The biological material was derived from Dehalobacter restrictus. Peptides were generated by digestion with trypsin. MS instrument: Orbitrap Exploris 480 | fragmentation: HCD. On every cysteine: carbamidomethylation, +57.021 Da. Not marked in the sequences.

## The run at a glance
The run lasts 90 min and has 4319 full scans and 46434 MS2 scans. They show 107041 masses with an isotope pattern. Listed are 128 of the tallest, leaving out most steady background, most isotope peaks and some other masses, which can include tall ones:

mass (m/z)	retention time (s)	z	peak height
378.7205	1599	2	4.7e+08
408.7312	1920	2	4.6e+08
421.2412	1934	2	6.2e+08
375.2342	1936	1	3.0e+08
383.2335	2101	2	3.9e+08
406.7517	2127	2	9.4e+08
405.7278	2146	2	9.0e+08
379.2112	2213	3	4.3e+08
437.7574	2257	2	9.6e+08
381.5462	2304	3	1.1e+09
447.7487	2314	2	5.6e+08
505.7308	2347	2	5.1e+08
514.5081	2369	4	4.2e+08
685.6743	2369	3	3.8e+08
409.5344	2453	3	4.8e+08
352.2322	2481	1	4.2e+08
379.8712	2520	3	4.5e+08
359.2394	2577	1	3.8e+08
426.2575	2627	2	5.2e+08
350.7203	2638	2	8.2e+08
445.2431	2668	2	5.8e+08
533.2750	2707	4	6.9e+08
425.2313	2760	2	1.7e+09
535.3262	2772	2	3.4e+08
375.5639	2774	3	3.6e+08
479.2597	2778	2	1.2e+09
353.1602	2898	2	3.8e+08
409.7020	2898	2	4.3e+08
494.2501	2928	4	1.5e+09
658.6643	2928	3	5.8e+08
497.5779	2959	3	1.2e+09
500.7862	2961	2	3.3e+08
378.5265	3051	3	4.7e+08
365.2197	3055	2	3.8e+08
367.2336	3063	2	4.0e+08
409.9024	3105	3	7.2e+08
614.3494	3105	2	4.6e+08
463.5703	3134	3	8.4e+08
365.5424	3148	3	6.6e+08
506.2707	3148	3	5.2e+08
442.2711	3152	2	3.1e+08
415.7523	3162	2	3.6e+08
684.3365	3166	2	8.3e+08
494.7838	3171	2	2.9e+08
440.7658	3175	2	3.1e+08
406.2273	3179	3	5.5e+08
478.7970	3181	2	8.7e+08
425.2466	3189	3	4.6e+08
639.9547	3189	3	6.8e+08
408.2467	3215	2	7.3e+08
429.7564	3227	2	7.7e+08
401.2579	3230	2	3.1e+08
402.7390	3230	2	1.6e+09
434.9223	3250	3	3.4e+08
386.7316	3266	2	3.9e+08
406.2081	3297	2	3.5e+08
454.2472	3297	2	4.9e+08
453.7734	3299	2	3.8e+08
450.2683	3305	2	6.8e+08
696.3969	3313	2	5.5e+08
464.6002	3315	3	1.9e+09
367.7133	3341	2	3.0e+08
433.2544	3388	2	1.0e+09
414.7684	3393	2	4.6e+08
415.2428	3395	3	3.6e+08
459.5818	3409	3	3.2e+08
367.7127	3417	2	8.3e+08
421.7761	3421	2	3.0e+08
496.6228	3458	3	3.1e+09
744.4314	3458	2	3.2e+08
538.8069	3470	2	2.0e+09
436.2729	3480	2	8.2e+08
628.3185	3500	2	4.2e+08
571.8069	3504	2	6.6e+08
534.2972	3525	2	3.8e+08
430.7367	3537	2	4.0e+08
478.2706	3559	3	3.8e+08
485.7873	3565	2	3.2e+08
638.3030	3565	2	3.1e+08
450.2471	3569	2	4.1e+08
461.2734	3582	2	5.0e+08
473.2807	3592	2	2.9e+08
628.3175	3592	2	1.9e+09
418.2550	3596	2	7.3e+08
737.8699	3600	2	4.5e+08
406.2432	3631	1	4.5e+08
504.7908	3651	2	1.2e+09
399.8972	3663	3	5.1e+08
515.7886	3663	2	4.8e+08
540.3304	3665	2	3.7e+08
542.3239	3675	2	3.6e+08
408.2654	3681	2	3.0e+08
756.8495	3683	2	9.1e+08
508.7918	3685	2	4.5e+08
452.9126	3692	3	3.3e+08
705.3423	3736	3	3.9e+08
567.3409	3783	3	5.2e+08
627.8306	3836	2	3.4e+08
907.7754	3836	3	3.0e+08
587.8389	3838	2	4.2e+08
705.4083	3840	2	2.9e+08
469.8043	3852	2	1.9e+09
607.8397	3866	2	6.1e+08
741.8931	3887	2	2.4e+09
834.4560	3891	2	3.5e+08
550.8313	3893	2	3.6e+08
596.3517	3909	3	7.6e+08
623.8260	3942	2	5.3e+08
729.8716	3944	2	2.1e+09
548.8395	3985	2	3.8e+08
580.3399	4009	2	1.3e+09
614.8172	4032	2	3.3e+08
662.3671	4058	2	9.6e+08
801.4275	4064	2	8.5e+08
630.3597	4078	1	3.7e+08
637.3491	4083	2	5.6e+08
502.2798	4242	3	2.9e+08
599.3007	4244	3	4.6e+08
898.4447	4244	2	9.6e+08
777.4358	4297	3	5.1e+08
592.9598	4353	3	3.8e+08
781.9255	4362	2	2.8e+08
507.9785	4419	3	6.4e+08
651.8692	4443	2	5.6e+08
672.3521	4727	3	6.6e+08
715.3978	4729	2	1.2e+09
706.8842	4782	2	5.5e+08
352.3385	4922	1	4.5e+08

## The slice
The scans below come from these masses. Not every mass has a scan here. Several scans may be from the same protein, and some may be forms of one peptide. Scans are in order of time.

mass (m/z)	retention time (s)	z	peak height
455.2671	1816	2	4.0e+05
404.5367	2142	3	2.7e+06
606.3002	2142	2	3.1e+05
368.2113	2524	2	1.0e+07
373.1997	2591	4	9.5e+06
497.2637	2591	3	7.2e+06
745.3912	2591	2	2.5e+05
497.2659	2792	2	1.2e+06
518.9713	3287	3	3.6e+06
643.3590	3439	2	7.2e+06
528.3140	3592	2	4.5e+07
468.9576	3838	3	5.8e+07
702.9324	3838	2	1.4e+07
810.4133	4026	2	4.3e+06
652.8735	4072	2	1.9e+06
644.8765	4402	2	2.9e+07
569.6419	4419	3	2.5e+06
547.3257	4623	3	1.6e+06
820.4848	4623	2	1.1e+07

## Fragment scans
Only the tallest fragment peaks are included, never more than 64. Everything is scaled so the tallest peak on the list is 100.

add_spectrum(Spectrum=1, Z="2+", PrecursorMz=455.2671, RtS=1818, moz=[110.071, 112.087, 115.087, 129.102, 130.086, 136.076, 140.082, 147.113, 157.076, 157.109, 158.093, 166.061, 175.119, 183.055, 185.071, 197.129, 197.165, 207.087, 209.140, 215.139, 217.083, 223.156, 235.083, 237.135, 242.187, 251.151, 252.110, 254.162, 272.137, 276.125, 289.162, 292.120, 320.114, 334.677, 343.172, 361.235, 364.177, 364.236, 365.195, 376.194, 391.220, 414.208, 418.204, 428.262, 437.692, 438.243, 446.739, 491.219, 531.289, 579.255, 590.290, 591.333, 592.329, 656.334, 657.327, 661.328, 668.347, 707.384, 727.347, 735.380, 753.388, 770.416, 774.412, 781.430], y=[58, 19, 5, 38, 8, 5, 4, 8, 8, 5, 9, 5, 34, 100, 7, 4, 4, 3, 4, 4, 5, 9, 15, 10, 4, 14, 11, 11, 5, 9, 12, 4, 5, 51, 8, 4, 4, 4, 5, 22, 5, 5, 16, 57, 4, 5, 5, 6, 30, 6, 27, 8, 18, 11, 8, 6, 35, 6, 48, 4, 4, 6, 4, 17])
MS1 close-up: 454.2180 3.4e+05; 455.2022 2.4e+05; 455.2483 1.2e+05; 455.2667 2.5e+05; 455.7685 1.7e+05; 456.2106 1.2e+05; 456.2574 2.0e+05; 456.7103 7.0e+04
Identified fragments: {"y1 +R": 175.119, "y2 +N": 289.162, "y3 +E": 418.204, "y4 +I": 531.289, "y5 +H": 668.347, "y5²⁺": 334.677, "y6 +L": 781.430, "y6²⁺": 391.220, "b2 +KL": 242.187, "y1-H2O": 157.109, "y1-NH3": 158.093, "y2-NH3": 272.137, "b3-H2O": 361.235, "internal LHI": 364.236, "immonium H": 110.071, "immonium R-NH3": 112.087}
Candidates:
1. KLHIENR, probability 99%
Protein: UDP-N-acetylglucosamine 1-carboxyvinyltransferase (murA, A0A857DKA5)

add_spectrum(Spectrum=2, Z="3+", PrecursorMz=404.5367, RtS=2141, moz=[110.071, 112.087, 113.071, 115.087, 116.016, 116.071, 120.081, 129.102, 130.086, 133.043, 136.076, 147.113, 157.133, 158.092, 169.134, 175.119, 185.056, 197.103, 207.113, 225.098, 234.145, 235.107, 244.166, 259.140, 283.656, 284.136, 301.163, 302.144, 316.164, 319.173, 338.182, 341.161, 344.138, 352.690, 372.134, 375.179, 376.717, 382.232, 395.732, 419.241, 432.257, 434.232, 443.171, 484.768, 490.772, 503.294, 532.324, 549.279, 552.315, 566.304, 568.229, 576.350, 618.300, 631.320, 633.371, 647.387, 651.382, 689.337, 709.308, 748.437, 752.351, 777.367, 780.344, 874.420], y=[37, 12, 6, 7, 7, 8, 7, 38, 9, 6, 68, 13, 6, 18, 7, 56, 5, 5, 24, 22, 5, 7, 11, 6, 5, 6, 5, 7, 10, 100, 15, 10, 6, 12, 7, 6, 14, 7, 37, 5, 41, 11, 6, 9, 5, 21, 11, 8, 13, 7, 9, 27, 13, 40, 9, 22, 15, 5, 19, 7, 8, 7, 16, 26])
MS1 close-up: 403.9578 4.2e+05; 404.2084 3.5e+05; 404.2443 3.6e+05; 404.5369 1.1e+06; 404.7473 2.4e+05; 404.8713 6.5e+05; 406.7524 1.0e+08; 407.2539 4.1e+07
Identified fragments: {"y1 +R": 175.119, "y3 +GS": 319.173, "y4 +I": 432.257, "y5 +A": 503.294, "y8 +GGC": 777.367, "y9 +P": 874.420, "b3 +ISH": 338.182, "b6 +PGG": 549.279, "b7 +C": 709.308, "b8 +A": 780.344, "y1-NH3": 158.092, "y3-H2O": 301.163, "y3-NH3": 302.144, "a8": 752.351, "internal PGGC": 372.134, "internal PGGCA": 443.171, "immonium H": 110.071, "immonium R-NH3": 112.087, "immonium C(cam)": 133.043}
Candidates:
1. ISHPGGCAIGSR, probability 99%
Protein: UDP-N-acetylglucosamine 1-carboxyvinyltransferase (murA, A0A857DKA5)

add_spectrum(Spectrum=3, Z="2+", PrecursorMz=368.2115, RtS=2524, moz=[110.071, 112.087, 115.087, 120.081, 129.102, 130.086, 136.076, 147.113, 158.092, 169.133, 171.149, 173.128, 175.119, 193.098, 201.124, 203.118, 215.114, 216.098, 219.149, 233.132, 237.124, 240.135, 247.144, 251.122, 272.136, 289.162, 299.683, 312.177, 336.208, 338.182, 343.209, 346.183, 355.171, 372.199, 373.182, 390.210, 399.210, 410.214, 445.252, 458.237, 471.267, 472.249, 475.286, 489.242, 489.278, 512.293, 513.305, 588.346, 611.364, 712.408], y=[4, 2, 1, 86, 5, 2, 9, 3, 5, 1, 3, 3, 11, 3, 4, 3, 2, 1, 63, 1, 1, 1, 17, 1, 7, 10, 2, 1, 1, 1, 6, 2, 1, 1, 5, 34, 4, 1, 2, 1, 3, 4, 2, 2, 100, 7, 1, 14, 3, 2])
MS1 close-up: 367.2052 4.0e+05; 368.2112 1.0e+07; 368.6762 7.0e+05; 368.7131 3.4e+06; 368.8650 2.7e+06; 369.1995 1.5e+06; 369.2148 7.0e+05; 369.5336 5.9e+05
Identified fragments: {"y1 +R": 175.119, "y3 +GG": 289.162, "y4 +T": 390.210, "y5 +V": 489.278, "y6 +V": 588.346, "b2 +FV": 247.144, "y1-NH3": 158.092, "y2-NH3": 215.114, "y3-NH3": 272.136, "y4-H2O": 372.199, "y4-NH3": 373.182, "y5-H2O": 471.267, "y5-NH3": 472.249, "a2": 219.149, "internal VT-CO": 173.128, "internal VT": 201.124, "internal TGG": 216.098, "immonium R-NH3": 112.087, "immonium F": 120.081}
Candidates:
1. FVVTGGR, probability 90%
Protein: UDP-N-acetylglucosamine 1-carboxyvinyltransferase (murA, A0A857DKA5)
Likely interfering peptide: AGYTTVISHR/3 at m/z 368.87, with y2 312.177, y3 399.210, y4 512.293, y5 611.364, y6 712.408

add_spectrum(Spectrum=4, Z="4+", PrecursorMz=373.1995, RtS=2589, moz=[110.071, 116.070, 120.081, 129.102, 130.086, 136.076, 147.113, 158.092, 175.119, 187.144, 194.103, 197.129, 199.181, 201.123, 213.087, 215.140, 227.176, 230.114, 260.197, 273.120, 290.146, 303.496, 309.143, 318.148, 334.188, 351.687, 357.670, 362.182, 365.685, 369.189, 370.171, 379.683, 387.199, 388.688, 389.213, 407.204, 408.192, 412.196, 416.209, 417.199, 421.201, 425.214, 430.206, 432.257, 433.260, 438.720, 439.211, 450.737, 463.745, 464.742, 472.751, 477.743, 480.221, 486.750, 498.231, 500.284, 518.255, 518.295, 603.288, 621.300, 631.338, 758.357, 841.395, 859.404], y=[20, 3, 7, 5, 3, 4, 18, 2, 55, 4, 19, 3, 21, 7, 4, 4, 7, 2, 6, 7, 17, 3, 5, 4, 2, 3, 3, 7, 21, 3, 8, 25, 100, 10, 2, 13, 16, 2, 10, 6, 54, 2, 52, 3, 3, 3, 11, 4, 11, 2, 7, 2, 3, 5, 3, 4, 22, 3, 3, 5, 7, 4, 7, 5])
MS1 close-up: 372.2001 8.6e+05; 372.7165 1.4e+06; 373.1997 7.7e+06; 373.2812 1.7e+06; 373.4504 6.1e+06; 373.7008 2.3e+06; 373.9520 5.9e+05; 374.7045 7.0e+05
Identified fragments: {"y1 +R": 175.119, "y2 +D": 290.146, "y3 +P": 387.199, "y3²⁺": 194.103, "y4 +I": 500.284, "b7²⁺": 388.688, "b8²⁺ +T": 439.211, "y1-NH3": 158.092, "y2-NH3": 273.120, "y3-H2O": 369.189, "y3-NH3": 370.171, "b3-H2O": 362.182, "b6-H2O": 621.300, "b7-H2O": 758.357, "b7-H2O²⁺": 379.683, "b8-H2O": 859.404, "b8-H2O²⁺": 430.206, "b9-H2O²⁺": 486.750, "a2": 215.140, "internal II-CO": 199.181, "internal PD": 213.087, "internal II": 227.176, "immonium H": 110.071}
Candidates:
1. ELHGTTHTIIPDR, probability 99%
Protein: UDP-N-acetylglucosamine 1-carboxyvinyltransferase (murA, A0A857DKA5)

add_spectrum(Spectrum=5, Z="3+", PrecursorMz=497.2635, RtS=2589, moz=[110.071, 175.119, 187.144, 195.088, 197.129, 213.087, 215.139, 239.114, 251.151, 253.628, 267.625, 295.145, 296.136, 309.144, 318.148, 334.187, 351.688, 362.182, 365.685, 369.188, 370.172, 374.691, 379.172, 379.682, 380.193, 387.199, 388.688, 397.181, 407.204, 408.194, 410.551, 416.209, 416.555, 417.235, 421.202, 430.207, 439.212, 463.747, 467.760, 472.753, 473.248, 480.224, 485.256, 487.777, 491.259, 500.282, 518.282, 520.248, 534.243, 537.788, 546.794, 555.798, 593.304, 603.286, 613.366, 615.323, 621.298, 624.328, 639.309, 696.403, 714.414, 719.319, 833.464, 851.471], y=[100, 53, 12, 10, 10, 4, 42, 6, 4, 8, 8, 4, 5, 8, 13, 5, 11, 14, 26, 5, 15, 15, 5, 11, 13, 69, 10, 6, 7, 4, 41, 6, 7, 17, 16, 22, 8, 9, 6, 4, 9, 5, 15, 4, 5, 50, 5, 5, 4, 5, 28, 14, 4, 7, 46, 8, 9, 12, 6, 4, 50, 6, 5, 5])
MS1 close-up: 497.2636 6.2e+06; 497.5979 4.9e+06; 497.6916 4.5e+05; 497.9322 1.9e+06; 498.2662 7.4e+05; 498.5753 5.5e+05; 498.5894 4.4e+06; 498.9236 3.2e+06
The same neutral mass as scan 4, in a different charge state and at about the same time. Shared peaks include scan 4's b7²⁺, b8²⁺, y1, y3 and y4.
Identified fragments: {"y1 +R": 175.119, "y3 +PD": 387.199, "y4 +I": 500.282, "y5 +I": 613.366, "y6 +T": 714.414, "y7 +H": 851.471, "y10²⁺ +GTT": 555.798, "y11²⁺ +H": 624.328, "y11³⁺": 416.555, "b3 +ELH": 380.193, "b6 +GTT": 639.309, "b7²⁺ +H": 388.688, "b8²⁺ +T": 439.212, "y3-H2O": 369.188, "y3-NH3": 370.172, "y6-H2O": 696.403, "y7-H2O": 833.464, "y7-H2O²⁺": 417.235, "y8-H2O²⁺": 467.760, "y9-H2O²⁺": 518.282, "y10-H2O²⁺": 546.794, "y11-H2O²⁺": 615.323, "b3-H2O": 362.182, "b5-H2O": 520.248, "b6-H2O": 621.298, "b7-H2O²⁺": 379.682, "b8-H2O²⁺": 430.207, "a2": 215.139, "prec-H2O³⁺": 491.259, "internal HG": 195.088, "internal PD": 213.087, "internal TH": 239.114, "internal LH": 251.151, "internal HGT": 296.136, "internal HGTT": 397.181, "immonium H": 110.071}
Candidates:
1. ELHGTTHTIIPDR, probability 99%
Protein: UDP-N-acetylglucosamine 1-carboxyvinyltransferase (murA, A0A857DKA5)

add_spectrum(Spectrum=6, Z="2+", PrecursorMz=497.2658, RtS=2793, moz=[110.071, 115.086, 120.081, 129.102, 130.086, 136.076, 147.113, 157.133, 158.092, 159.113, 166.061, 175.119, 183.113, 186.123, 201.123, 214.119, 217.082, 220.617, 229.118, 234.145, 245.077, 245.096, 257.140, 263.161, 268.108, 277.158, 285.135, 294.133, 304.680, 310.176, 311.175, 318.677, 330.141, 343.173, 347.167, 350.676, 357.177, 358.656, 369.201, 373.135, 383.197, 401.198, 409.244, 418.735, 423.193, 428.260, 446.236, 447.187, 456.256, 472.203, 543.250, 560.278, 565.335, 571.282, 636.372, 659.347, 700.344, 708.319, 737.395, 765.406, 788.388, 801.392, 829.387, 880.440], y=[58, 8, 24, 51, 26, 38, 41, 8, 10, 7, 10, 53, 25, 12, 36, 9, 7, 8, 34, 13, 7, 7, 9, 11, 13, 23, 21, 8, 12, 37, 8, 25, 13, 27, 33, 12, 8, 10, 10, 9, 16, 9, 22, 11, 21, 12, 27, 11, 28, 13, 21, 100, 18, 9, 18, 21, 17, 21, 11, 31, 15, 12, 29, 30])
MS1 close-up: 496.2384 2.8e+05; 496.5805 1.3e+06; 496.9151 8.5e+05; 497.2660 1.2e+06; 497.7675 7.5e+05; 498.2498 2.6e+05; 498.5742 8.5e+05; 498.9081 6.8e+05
Identified fragments: {"y1 +K": 147.113, "y2 +Y": 310.176, "y3 +V": 409.244, "y5 +GV": 565.335, "y6 +A": 636.372, "y8 +DE": 880.440, "b2 +LD": 229.118, "y1-H2O": 129.102, "y1-NH3": 130.086, "a2": 201.123, "internal EAGV": 357.177, "internal DEAG": 373.135, "immonium Y": 136.076}
Candidates:
1. LDEAGVVYK, probability 99%
Protein: UDP-N-acetylglucosamine 1-carboxyvinyltransferase (murA, A0A857DKA5)
Likely interfering peptide: GERIPM(+15.99)EVNVGDR/3 at m/z 496.58, with y1 175.119, b3 343.173, y3 347.167, y4 446.236, b4 456.256, y5 560.278, y6 659.347, b6 700.344, y7 788.388, b7 829.387

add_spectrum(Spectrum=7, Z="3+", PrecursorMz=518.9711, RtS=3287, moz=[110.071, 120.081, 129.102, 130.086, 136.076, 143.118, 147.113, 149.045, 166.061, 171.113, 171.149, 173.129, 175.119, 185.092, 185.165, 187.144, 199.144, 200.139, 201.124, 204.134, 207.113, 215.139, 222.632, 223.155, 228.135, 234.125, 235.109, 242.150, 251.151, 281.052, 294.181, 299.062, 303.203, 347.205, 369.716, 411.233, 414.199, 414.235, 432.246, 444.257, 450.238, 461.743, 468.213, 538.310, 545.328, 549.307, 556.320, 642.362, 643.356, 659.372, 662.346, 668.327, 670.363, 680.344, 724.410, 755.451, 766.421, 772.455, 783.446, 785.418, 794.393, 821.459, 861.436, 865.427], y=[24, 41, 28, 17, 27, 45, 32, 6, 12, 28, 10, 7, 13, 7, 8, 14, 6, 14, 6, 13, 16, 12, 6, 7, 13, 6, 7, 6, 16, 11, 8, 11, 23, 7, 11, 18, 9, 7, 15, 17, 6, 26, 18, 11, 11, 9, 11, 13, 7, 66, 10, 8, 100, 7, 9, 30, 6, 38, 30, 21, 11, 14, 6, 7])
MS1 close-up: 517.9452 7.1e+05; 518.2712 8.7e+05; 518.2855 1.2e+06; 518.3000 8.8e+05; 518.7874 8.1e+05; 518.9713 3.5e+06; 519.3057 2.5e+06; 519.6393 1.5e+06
Identified fragments: {"y1 +K": 147.113, "y3 +GV": 303.203, "y4 +E": 432.246, "y5 +I": 545.328, "y6 +N": 659.372, "y7 +I": 772.455, "y13²⁺": 643.356, "b6": 556.320, "b7 +N": 670.363, "b8 +I": 783.446, "y1-H2O": 129.102, "y1-NH3": 130.086, "y4-H2O": 414.235, "b6-H2O": 538.310, "b8-NH3": 766.421, "a8": 755.451, "internal NIEG": 414.199}
Candidates:
1. IRGAGTNIINIEGVK, probability 99%
Protein: UDP-N-acetylglucosamine 1-carboxyvinyltransferase (murA, A0A857DKA5)

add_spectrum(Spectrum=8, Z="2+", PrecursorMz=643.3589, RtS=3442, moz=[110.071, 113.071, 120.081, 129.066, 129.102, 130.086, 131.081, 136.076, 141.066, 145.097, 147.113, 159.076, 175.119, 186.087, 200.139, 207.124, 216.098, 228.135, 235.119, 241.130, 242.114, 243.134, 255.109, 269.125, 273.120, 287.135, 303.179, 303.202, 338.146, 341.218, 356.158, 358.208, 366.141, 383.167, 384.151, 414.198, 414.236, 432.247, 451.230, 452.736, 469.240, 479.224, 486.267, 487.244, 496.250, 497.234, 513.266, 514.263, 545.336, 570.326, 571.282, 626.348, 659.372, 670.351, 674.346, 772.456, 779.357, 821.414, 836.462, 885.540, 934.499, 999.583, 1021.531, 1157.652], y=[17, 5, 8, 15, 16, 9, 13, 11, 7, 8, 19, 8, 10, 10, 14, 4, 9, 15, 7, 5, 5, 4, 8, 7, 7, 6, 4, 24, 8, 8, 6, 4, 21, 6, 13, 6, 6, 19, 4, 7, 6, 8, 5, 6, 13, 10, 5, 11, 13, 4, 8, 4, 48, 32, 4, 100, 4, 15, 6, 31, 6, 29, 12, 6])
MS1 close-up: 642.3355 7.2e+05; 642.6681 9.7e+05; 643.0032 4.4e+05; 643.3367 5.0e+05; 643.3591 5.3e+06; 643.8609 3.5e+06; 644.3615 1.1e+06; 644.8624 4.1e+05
Compared with scan 7, the neutral mass is about 269.19 Da lighter. Recurring here: scan 7's y1, y3, y4, y6 and y7. Moved by the same mass: scan 7's b6 to 287.135 (b4 here), b8 to 514.263 (b6 here).
Identified fragments: {"y1 +K": 147.113, "y3 +GV": 303.202, "y4 +E": 432.247, "y6 +NI": 659.372, "y7 +I": 772.456, "y8 +I": 885.540, "y9 +N": 999.583, "y11 +GT": 1157.652, "b2 +GA": 129.066, "b3 +G": 186.087, "b4 +T": 287.135, "b6 +NI": 514.263, "y1-H2O": 129.102, "y1-NH3": 130.086, "y4-H2O": 414.236, "y11-H2O²⁺": 570.326, "b4-H2O": 269.125, "b5-H2O": 383.167, "b5-NH3": 384.151, "b6-H2O": 496.250, "b6-NH3": 497.234, "b9-H2O": 836.462, "a6": 486.267, "internal GT-CO": 131.081, "internal GT-H2O": 141.066, "internal GT": 159.076, "internal NI-CO": 200.139, "internal TN": 216.098, "internal NI": 228.135, "internal IE": 243.134, "internal GTN-H2O": 255.109, "internal GTN": 273.120, "internal NII": 341.218, "internal NIEG": 414.198}
Candidates:
1. GAGTNIINIEGVK, probability 99%
Protein: UDP-N-acetylglucosamine 1-carboxyvinyltransferase (murA, A0A857DKA5)

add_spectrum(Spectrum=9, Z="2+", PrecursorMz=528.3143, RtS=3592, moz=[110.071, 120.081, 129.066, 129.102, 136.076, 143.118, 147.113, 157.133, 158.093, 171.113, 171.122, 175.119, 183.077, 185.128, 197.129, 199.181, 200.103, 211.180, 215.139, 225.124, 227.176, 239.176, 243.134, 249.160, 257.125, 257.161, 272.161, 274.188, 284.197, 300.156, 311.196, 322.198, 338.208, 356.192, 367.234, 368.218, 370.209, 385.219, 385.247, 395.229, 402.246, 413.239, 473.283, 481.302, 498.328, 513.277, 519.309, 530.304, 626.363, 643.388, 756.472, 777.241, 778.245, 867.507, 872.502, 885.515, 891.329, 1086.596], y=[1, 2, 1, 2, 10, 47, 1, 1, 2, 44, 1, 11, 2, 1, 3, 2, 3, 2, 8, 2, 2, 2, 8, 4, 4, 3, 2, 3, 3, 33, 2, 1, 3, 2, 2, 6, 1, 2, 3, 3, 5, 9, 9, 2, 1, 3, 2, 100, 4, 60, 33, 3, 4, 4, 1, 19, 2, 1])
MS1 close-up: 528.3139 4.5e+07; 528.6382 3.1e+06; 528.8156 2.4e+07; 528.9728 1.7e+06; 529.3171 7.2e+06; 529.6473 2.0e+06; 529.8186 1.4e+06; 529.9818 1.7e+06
Identified fragments: {"y1 +R": 175.119, "y2 +V": 274.188, "y3 +Q": 402.246, "y4 +A": 473.283, "y5 +G": 530.304, "y6 +L": 643.388, "y6²⁺": 322.198, "y7 +L": 756.472, "y8 +E": 885.515, "b2 +GL": 171.113, "b3 +E": 300.156, "b4 +L": 413.239, "y1-NH3": 158.093, "y2-NH3": 257.161, "y3-NH3": 385.219, "y5-NH3": 513.277, "y6-NH3": 626.363, "y8-H2O": 867.507, "b4-H2O": 395.229, "a2": 143.118, "a3": 272.161, "a4": 385.247, "prec-H2O²⁺": 519.309, "internal GA": 129.066, "internal LL-CO": 199.181, "internal AQ": 200.103, "internal LE-CO": 215.139, "internal LE-H2O": 225.124, "internal LL": 227.176, "internal LE": 243.134, "internal GAQ": 257.125, "internal LLG": 284.197, "internal GAQV": 356.192, "internal LGAQ": 370.209}
Candidates:
1. GLELLGAQVR, probability 99%
Protein: UDP-N-acetylglucosamine 1-carboxyvinyltransferase (murA, A0A857DKA5)

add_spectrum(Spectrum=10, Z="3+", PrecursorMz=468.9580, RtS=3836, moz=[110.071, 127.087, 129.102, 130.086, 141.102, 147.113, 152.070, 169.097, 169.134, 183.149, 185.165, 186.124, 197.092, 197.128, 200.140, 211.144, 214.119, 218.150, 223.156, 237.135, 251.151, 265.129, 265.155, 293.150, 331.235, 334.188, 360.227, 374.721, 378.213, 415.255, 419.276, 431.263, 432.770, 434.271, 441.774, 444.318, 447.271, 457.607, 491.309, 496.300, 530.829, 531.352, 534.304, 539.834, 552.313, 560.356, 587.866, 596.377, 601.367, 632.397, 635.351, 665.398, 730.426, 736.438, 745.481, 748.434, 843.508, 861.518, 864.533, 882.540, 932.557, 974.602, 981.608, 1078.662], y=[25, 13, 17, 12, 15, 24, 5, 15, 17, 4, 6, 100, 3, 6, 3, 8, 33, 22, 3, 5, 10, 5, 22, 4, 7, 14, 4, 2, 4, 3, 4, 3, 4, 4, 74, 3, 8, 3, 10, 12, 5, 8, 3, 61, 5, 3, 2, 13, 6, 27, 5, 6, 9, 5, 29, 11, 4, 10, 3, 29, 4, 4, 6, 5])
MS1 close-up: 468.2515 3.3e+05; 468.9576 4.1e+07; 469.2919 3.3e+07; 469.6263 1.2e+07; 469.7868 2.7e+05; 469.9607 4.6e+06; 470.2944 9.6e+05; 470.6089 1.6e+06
Identified fragments: {"y1 +K": 147.113, "y2 +A": 218.150, "y3 +L": 331.235, "y4 +L": 444.318, "y5 +S": 531.352, "y6 +T": 632.397, "y7 +L": 745.481, "y8 +H": 882.540, "y8²⁺": 441.774, "y9 +V": 981.608, "y9²⁺": 491.309, "y10 +P": 1078.662, "y10²⁺": 539.834, "y10³⁺": 360.227, "y11²⁺ +I": 596.377, "b2 +NV": 214.119, "y1-H2O": 129.102, "y1-NH3": 130.086, "y2-H2O": 200.140, "y8-H2O": 864.533, "y8-H2O²⁺": 432.770, "y10-H2O²⁺": 530.829, "y11-NH3²⁺": 587.866, "b2-NH3": 197.092, "a2": 186.124, "internal PV-CO": 169.134, "internal IP-CO": 183.149, "internal PV": 197.128, "internal IP": 211.144, "internal HL-CO": 223.156, "internal VH": 237.135, "internal HL": 251.151, "internal PVH": 334.188, "internal LTSL": 415.255, "internal IPVH": 447.271, "internal PVHLTS": 635.351, "immonium H": 110.071}
Candidates:
1. NVIPVHLTSLLAK, probability 99%
Protein: UDP-N-acetylglucosamine 1-carboxyvinyltransferase (murA, A0A857DKA5)

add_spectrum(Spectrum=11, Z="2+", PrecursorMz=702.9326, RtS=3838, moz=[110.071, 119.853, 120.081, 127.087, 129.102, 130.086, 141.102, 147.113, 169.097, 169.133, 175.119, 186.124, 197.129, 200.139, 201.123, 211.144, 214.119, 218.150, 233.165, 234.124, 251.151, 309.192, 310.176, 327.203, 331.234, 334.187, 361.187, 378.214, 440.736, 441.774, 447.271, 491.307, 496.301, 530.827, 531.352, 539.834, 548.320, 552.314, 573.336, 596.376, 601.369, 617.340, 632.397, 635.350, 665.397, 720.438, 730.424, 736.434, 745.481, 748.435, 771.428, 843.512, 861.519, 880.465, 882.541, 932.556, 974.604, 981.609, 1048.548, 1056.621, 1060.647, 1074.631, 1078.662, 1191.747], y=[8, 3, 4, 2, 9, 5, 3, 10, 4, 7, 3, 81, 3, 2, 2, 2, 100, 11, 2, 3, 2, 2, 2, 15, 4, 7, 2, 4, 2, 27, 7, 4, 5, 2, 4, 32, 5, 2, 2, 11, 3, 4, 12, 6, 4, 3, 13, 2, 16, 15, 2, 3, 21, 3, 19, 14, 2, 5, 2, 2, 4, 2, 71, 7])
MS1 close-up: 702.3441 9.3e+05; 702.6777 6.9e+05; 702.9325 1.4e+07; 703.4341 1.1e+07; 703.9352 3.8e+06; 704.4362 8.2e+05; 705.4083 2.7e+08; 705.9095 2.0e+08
Same neutral mass as scan 10, in a different charge state and at about the same time. Recurring here: scan 10's y7, y8, y8²⁺, y9, y9²⁺, y10, y10²⁺ and y11²⁺.
Identified fragments: {"y1 +K": 147.113, "y2 +A": 218.150, "y3 +L": 331.234, "y5 +SL": 531.352, "y6 +T": 632.397, "y7 +L": 745.481, "y8 +H": 882.541, "y8²⁺": 441.774, "y9 +V": 981.609, "y9²⁺": 491.307, "y10 +P": 1078.662, "y10²⁺": 539.834, "y11 +I": 1191.747, "y11²⁺": 596.376, "b2 +NV": 214.119, "b3 +I": 327.203, "b10": 1074.631, "y1-H2O": 129.102, "y1-NH3": 130.086, "y2-H2O": 200.139, "y2-NH3": 201.123, "y10-H2O": 1060.647, "y10-H2O²⁺": 530.827, "b3-H2O": 309.192, "b3-NH3": 310.176, "b10-H2O": 1056.621, "a2": 186.124, "internal PV-CO": 169.133, "internal PV": 197.129, "internal IP": 211.144, "internal HL": 251.151, "internal PVH": 334.187, "internal IPVH": 447.271, "internal PVHLT": 548.320, "internal PVHLTS": 635.350, "immonium H": 110.071}
Candidates:
1. NVIPVHLTSLLAK, probability 99%
Protein: UDP-N-acetylglucosamine 1-carboxyvinyltransferase (murA, A0A857DKA5)

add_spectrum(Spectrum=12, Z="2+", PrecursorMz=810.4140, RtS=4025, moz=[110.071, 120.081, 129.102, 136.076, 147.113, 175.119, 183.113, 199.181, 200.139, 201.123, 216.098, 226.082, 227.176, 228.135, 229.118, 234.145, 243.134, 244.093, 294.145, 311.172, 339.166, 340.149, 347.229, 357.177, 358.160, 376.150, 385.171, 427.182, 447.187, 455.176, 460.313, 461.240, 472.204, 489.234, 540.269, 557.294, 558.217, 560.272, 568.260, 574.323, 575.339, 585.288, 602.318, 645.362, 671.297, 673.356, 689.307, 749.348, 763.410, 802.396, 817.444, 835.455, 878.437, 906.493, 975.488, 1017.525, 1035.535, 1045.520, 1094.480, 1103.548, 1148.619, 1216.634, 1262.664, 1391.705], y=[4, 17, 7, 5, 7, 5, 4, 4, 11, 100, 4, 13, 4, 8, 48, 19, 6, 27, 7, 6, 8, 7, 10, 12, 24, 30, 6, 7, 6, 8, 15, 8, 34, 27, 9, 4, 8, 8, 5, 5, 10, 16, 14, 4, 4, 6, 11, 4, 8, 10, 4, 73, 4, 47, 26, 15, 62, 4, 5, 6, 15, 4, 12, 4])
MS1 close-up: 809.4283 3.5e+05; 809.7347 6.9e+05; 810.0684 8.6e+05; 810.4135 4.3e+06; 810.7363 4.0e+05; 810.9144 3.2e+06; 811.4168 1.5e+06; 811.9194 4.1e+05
Identified fragments: {"y1 +K": 147.113, "y2 +S": 234.145, "y3 +I": 347.229, "y4 +L": 460.313, "y5 +D": 575.339, "y7 +PY": 835.455, "y8 +A": 906.493, "y9 +E": 1035.535, "y10 +I": 1148.619, "y11 +N": 1262.664, "y12 +E": 1391.705, "b2 +DI": 229.118, "b3 +E": 358.160, "b4 +N": 472.204, "b5 +I": 585.288, "y1-H2O": 129.102, "y7-H2O": 817.444, "y9-H2O": 1017.525, "b3-H2O": 340.149, "b4-NH3": 455.176, "b5-NH3": 568.260, "a2": 201.123, "a5": 557.294, "internal LI-CO": 199.181, "internal NI-CO": 200.139, "internal EN-CO": 216.098, "internal EN-H2O": 226.082, "internal LI": 227.176, "internal NI": 228.135, "internal IE": 243.134, "internal EN": 244.093, "internal IEN-H2O": 339.166, "internal IEN": 357.177, "internal PYD": 376.150, "internal APYD": 447.187, "internal PYDL": 489.234, "internal PYDLI": 602.318, "immonium Y": 136.076}
Candidates:
1. DIENIEAPYDLISK, probability 99%
Protein: UDP-N-acetylglucosamine 1-carboxyvinyltransferase (murA, A0A857DKA5)
Likely interfering peptide: KM(+15.99)GDTVTFESVIQPDALEFQR/3 at m/z 809.73, with y1 175.119, b7 749.348, y6 763.410, y7 878.437, y8 975.488, y9 1103.548, y10 1216.634

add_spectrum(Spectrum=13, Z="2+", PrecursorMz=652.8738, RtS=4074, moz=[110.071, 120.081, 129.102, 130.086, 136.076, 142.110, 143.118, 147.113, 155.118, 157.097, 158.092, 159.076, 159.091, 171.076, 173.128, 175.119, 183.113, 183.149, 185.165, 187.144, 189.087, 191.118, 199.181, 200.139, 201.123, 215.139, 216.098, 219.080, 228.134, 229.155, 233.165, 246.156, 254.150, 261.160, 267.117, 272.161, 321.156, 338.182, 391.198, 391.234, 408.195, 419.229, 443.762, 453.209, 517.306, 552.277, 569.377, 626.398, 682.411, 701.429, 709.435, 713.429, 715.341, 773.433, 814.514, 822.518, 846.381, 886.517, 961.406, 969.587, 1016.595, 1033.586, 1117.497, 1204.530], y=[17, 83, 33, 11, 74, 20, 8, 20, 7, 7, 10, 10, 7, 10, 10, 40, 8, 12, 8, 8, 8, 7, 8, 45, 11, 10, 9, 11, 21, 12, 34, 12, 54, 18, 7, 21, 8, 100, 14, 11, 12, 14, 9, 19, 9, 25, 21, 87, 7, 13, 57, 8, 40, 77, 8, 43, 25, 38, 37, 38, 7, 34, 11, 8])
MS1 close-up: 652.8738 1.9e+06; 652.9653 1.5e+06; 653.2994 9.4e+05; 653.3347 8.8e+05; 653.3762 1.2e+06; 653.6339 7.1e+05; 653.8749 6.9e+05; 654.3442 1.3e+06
Identified fragments: {"y1 +R": 175.119, "y2 +A": 246.156, "y5 +PLL": 569.377, "y6 +G": 626.398, "y7 +M(+15.99)": 773.433, "y8 +I": 886.517, "y8²⁺": 443.762, "y9 +F": 1033.586, "b2 +AS": 159.076, "b3 +I": 272.161, "b4 +F": 419.229, "y1-NH3": 158.092, "y7-CH4SO": 709.435, "y8-CH4SO": 822.518, "y9-CH4SO": 969.587, "b3-H2O": 254.150, "a4": 391.234, "internal FIM(+15.99)": 408.195, "immonium F": 120.081}
Candidates:
1. ASIFIM(+15.99)GPLLAR, probability 99%
Protein: UDP-N-acetylglucosamine 1-carboxyvinyltransferase (murA, A0A857DKA5)
Likely interfering peptide: NLYTNFSGVDMYVDYR/3 at m/z 652.96, with b2 228.134, y2 338.182, b3 391.198, y3 453.209, y4 552.277, y5 715.341, y6 846.381, y7 961.406, y9 1117.497, y10 1204.530

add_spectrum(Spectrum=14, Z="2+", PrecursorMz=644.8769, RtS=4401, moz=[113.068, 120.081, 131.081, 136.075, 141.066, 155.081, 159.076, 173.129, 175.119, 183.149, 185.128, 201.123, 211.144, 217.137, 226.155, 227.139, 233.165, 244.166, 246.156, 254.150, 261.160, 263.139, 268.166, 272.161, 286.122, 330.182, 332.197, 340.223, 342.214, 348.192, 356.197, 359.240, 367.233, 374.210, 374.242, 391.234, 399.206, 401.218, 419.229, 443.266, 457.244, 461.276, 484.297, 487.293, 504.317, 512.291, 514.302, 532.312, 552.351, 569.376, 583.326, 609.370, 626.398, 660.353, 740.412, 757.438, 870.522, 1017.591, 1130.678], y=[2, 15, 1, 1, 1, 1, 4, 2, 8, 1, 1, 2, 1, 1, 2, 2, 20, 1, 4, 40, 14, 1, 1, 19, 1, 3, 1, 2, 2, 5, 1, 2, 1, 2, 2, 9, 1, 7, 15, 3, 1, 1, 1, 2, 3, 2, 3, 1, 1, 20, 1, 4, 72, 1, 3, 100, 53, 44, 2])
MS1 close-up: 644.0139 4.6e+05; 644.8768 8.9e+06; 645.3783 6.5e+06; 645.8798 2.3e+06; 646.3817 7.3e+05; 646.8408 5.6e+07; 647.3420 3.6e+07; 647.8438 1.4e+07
Compared with scan 13, the neutral mass is about 15.99 Da lighter. Shared peaks include that scan's b2, b3, b4, y1, y2, y5 and y6. Moved by the same mass: that scan's y7 to 757.438, y8 to 870.522, y9 to 1017.591.
Identified fragments: {"y1 +R": 175.119, "y2 +A": 246.156, "y3 +L": 359.240, "y5 +PL": 569.376, "y6 +G": 626.398, "y7 +M": 757.438, "y8 +I": 870.522, "y9 +F": 1017.591, "y10 +I": 1130.678, "b2 +AS": 159.076, "b3 +I": 272.161, "b4 +F": 419.229, "b5 +I": 532.312, "y3-NH3": 342.214, "y5-NH3": 552.351, "y6-NH3": 609.370, "y7-NH3": 740.412, "b2-H2O": 141.066, "b3-H2O": 254.150, "b4-H2O": 401.218, "b5-H2O": 514.302, "a2": 131.081, "a3": 244.166, "a4": 391.234, "a5": 504.317, "internal GP": 155.081, "internal SI-CO": 173.129, "internal PL-CO": 183.149, "internal LA": 185.128, "internal SI": 201.123, "internal PL": 211.144, "internal IF-CO": 233.165, "internal IF": 261.160, "internal GPL": 268.166, "internal MGP": 286.122, "internal SIF-H2O": 330.182, "internal SIF": 348.192, "internal IFI": 374.242, "internal IMGP": 399.206, "internal SIFI": 461.276, "immonium F": 120.081}
Candidates:
1. ASIFIMGPLLAR, probability 99%
Protein: UDP-N-acetylglucosamine 1-carboxyvinyltransferase (murA, A0A857DKA5)

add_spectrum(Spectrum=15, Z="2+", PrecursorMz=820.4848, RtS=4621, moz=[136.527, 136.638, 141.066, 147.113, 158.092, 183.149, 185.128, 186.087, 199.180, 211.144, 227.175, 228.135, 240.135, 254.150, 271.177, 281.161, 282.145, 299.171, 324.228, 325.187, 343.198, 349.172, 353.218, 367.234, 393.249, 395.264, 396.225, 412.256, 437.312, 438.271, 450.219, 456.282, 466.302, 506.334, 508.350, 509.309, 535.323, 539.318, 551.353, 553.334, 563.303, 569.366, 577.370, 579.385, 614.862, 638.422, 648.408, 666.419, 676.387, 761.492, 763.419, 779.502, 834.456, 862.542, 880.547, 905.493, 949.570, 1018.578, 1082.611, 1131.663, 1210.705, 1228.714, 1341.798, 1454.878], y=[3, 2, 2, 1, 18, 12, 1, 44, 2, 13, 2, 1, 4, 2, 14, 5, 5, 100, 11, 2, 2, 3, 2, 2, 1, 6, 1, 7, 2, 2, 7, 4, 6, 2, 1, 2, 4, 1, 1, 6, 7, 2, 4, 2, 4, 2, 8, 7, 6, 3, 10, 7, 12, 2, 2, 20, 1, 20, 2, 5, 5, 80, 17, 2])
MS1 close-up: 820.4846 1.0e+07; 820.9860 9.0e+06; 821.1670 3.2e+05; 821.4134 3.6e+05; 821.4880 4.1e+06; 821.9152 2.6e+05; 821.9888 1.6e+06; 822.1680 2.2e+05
Identified fragments: {"y1 +K": 147.113, "y3 +SD": 349.172, "y4 +T": 450.219, "y5 +L": 563.303, "y6 +L": 676.387, "y7 +S": 763.419, "y8 +A": 834.456, "y9 +A": 905.493, "y10 +I": 1018.578, "y11 +I": 1131.663, "y12 +P": 1228.714, "y12²⁺": 614.862, "y13 +L": 1341.798, "y14 +I": 1454.878, "b2 +NA": 186.087, "b3 +I": 299.171, "b4 +L": 412.256, "b5 +P": 509.309, "y12-H2O": 1210.705, "b3-H2O": 281.161, "b3-NH3": 282.145, "a2": 158.092, "a3": 271.177, "internal LP-CO": 183.149, "internal AI": 185.128, "internal IL-CO": 199.180, "internal LP": 211.144, "internal IL": 227.175, "internal ILP": 324.228, "internal IAAS": 343.198, "internal AILP": 395.264, "internal ILPI": 437.312, "internal PIIAA": 466.302, "internal PIIAAS": 553.334}
Candidates:
1. NAILPIIAASLLTSDK, probability 99%
Protein: UDP-N-acetylglucosamine 1-carboxyvinyltransferase (murA, A0A857DKA5)

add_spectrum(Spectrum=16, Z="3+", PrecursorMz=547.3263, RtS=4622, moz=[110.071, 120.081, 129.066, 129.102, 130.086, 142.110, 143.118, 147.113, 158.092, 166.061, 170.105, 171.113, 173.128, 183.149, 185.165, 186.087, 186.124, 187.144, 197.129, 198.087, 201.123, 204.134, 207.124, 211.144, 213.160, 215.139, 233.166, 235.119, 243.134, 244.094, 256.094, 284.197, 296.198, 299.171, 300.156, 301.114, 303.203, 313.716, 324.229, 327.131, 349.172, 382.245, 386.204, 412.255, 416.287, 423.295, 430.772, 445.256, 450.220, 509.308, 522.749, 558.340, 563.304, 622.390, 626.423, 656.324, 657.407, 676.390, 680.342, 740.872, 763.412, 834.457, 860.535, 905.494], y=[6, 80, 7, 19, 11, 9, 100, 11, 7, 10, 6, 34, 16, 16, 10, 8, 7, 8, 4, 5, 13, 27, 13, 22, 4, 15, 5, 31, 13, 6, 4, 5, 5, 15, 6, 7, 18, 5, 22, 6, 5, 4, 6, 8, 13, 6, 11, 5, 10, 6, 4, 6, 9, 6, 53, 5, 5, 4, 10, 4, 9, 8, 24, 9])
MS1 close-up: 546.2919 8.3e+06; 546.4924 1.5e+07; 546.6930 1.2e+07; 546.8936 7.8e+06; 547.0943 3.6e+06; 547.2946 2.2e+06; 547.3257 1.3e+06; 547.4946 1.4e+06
Same neutral mass as scan 15, in a different charge state and at about the same time. Recurring here: that scan's y1, y3, y4, y5, y6, y7, y8 and y9.
Identified fragments: {"y1 +K": 147.113, "y3 +SD": 349.172, "y4 +T": 450.220, "y5 +L": 563.304, "y6 +L": 676.390, "y7 +S": 763.412, "y8 +A": 834.457, "y9 +A": 905.494, "b2 +NA": 186.087, "b3 +I": 299.171, "b4 +L": 412.255, "b5 +P": 509.308, "b6 +I": 622.390, "y1-H2O": 129.102, "y1-NH3": 130.086, "a2": 158.092}
Candidates:
1. NAILPIIAASLLTSDK, probability 99%
Protein: UDP-N-acetylglucosamine 1-carboxyvinyltransferase (murA, A0A857DKA5)

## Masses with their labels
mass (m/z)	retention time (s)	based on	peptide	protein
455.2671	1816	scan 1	KLHIENR	murA
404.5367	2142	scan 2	ISHPGGCAIGSR	murA
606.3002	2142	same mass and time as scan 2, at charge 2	ISHPGGCAIGSR	murA
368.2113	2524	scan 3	FVVTGGR	murA
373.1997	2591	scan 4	ELHGTTHTIIPDR	murA
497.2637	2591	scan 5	ELHGTTHTIIPDR	murA
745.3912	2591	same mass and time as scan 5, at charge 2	ELHGTTHTIIPDR	murA
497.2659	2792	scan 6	LDEAGVVYK	murA
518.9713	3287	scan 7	IRGAGTNIINIEGVK	murA
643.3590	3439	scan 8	GAGTNIINIEGVK	murA
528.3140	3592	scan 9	GLELLGAQVR	murA
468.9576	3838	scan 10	NVIPVHLTSLLAK	murA
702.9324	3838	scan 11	NVIPVHLTSLLAK	murA
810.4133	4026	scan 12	DIENIEAPYDLISK	murA
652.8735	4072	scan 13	ASIFIM(+15.99)GPLLAR	murA
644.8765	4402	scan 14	ASIFIMGPLLAR	murA
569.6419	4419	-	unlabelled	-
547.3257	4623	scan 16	NAILPIIAASLLTSDK	murA
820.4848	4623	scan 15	NAILPIIAASLLTSDK	murA

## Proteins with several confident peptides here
- Scans 1, 2, 3, 4, 5, 6, 7, 8, 9, 10, 11, 12, 13, 14, 15 and 16: 12 peptides of UDP-N-acetylglucosamine 1-carboxyvinyltransferase (murA, A0A857DKA5). These scans cover residues 4-10, 23-38, 70-90, 93-104, 110-121, 129-138, 205-232 and 253-274 of its 416 residues.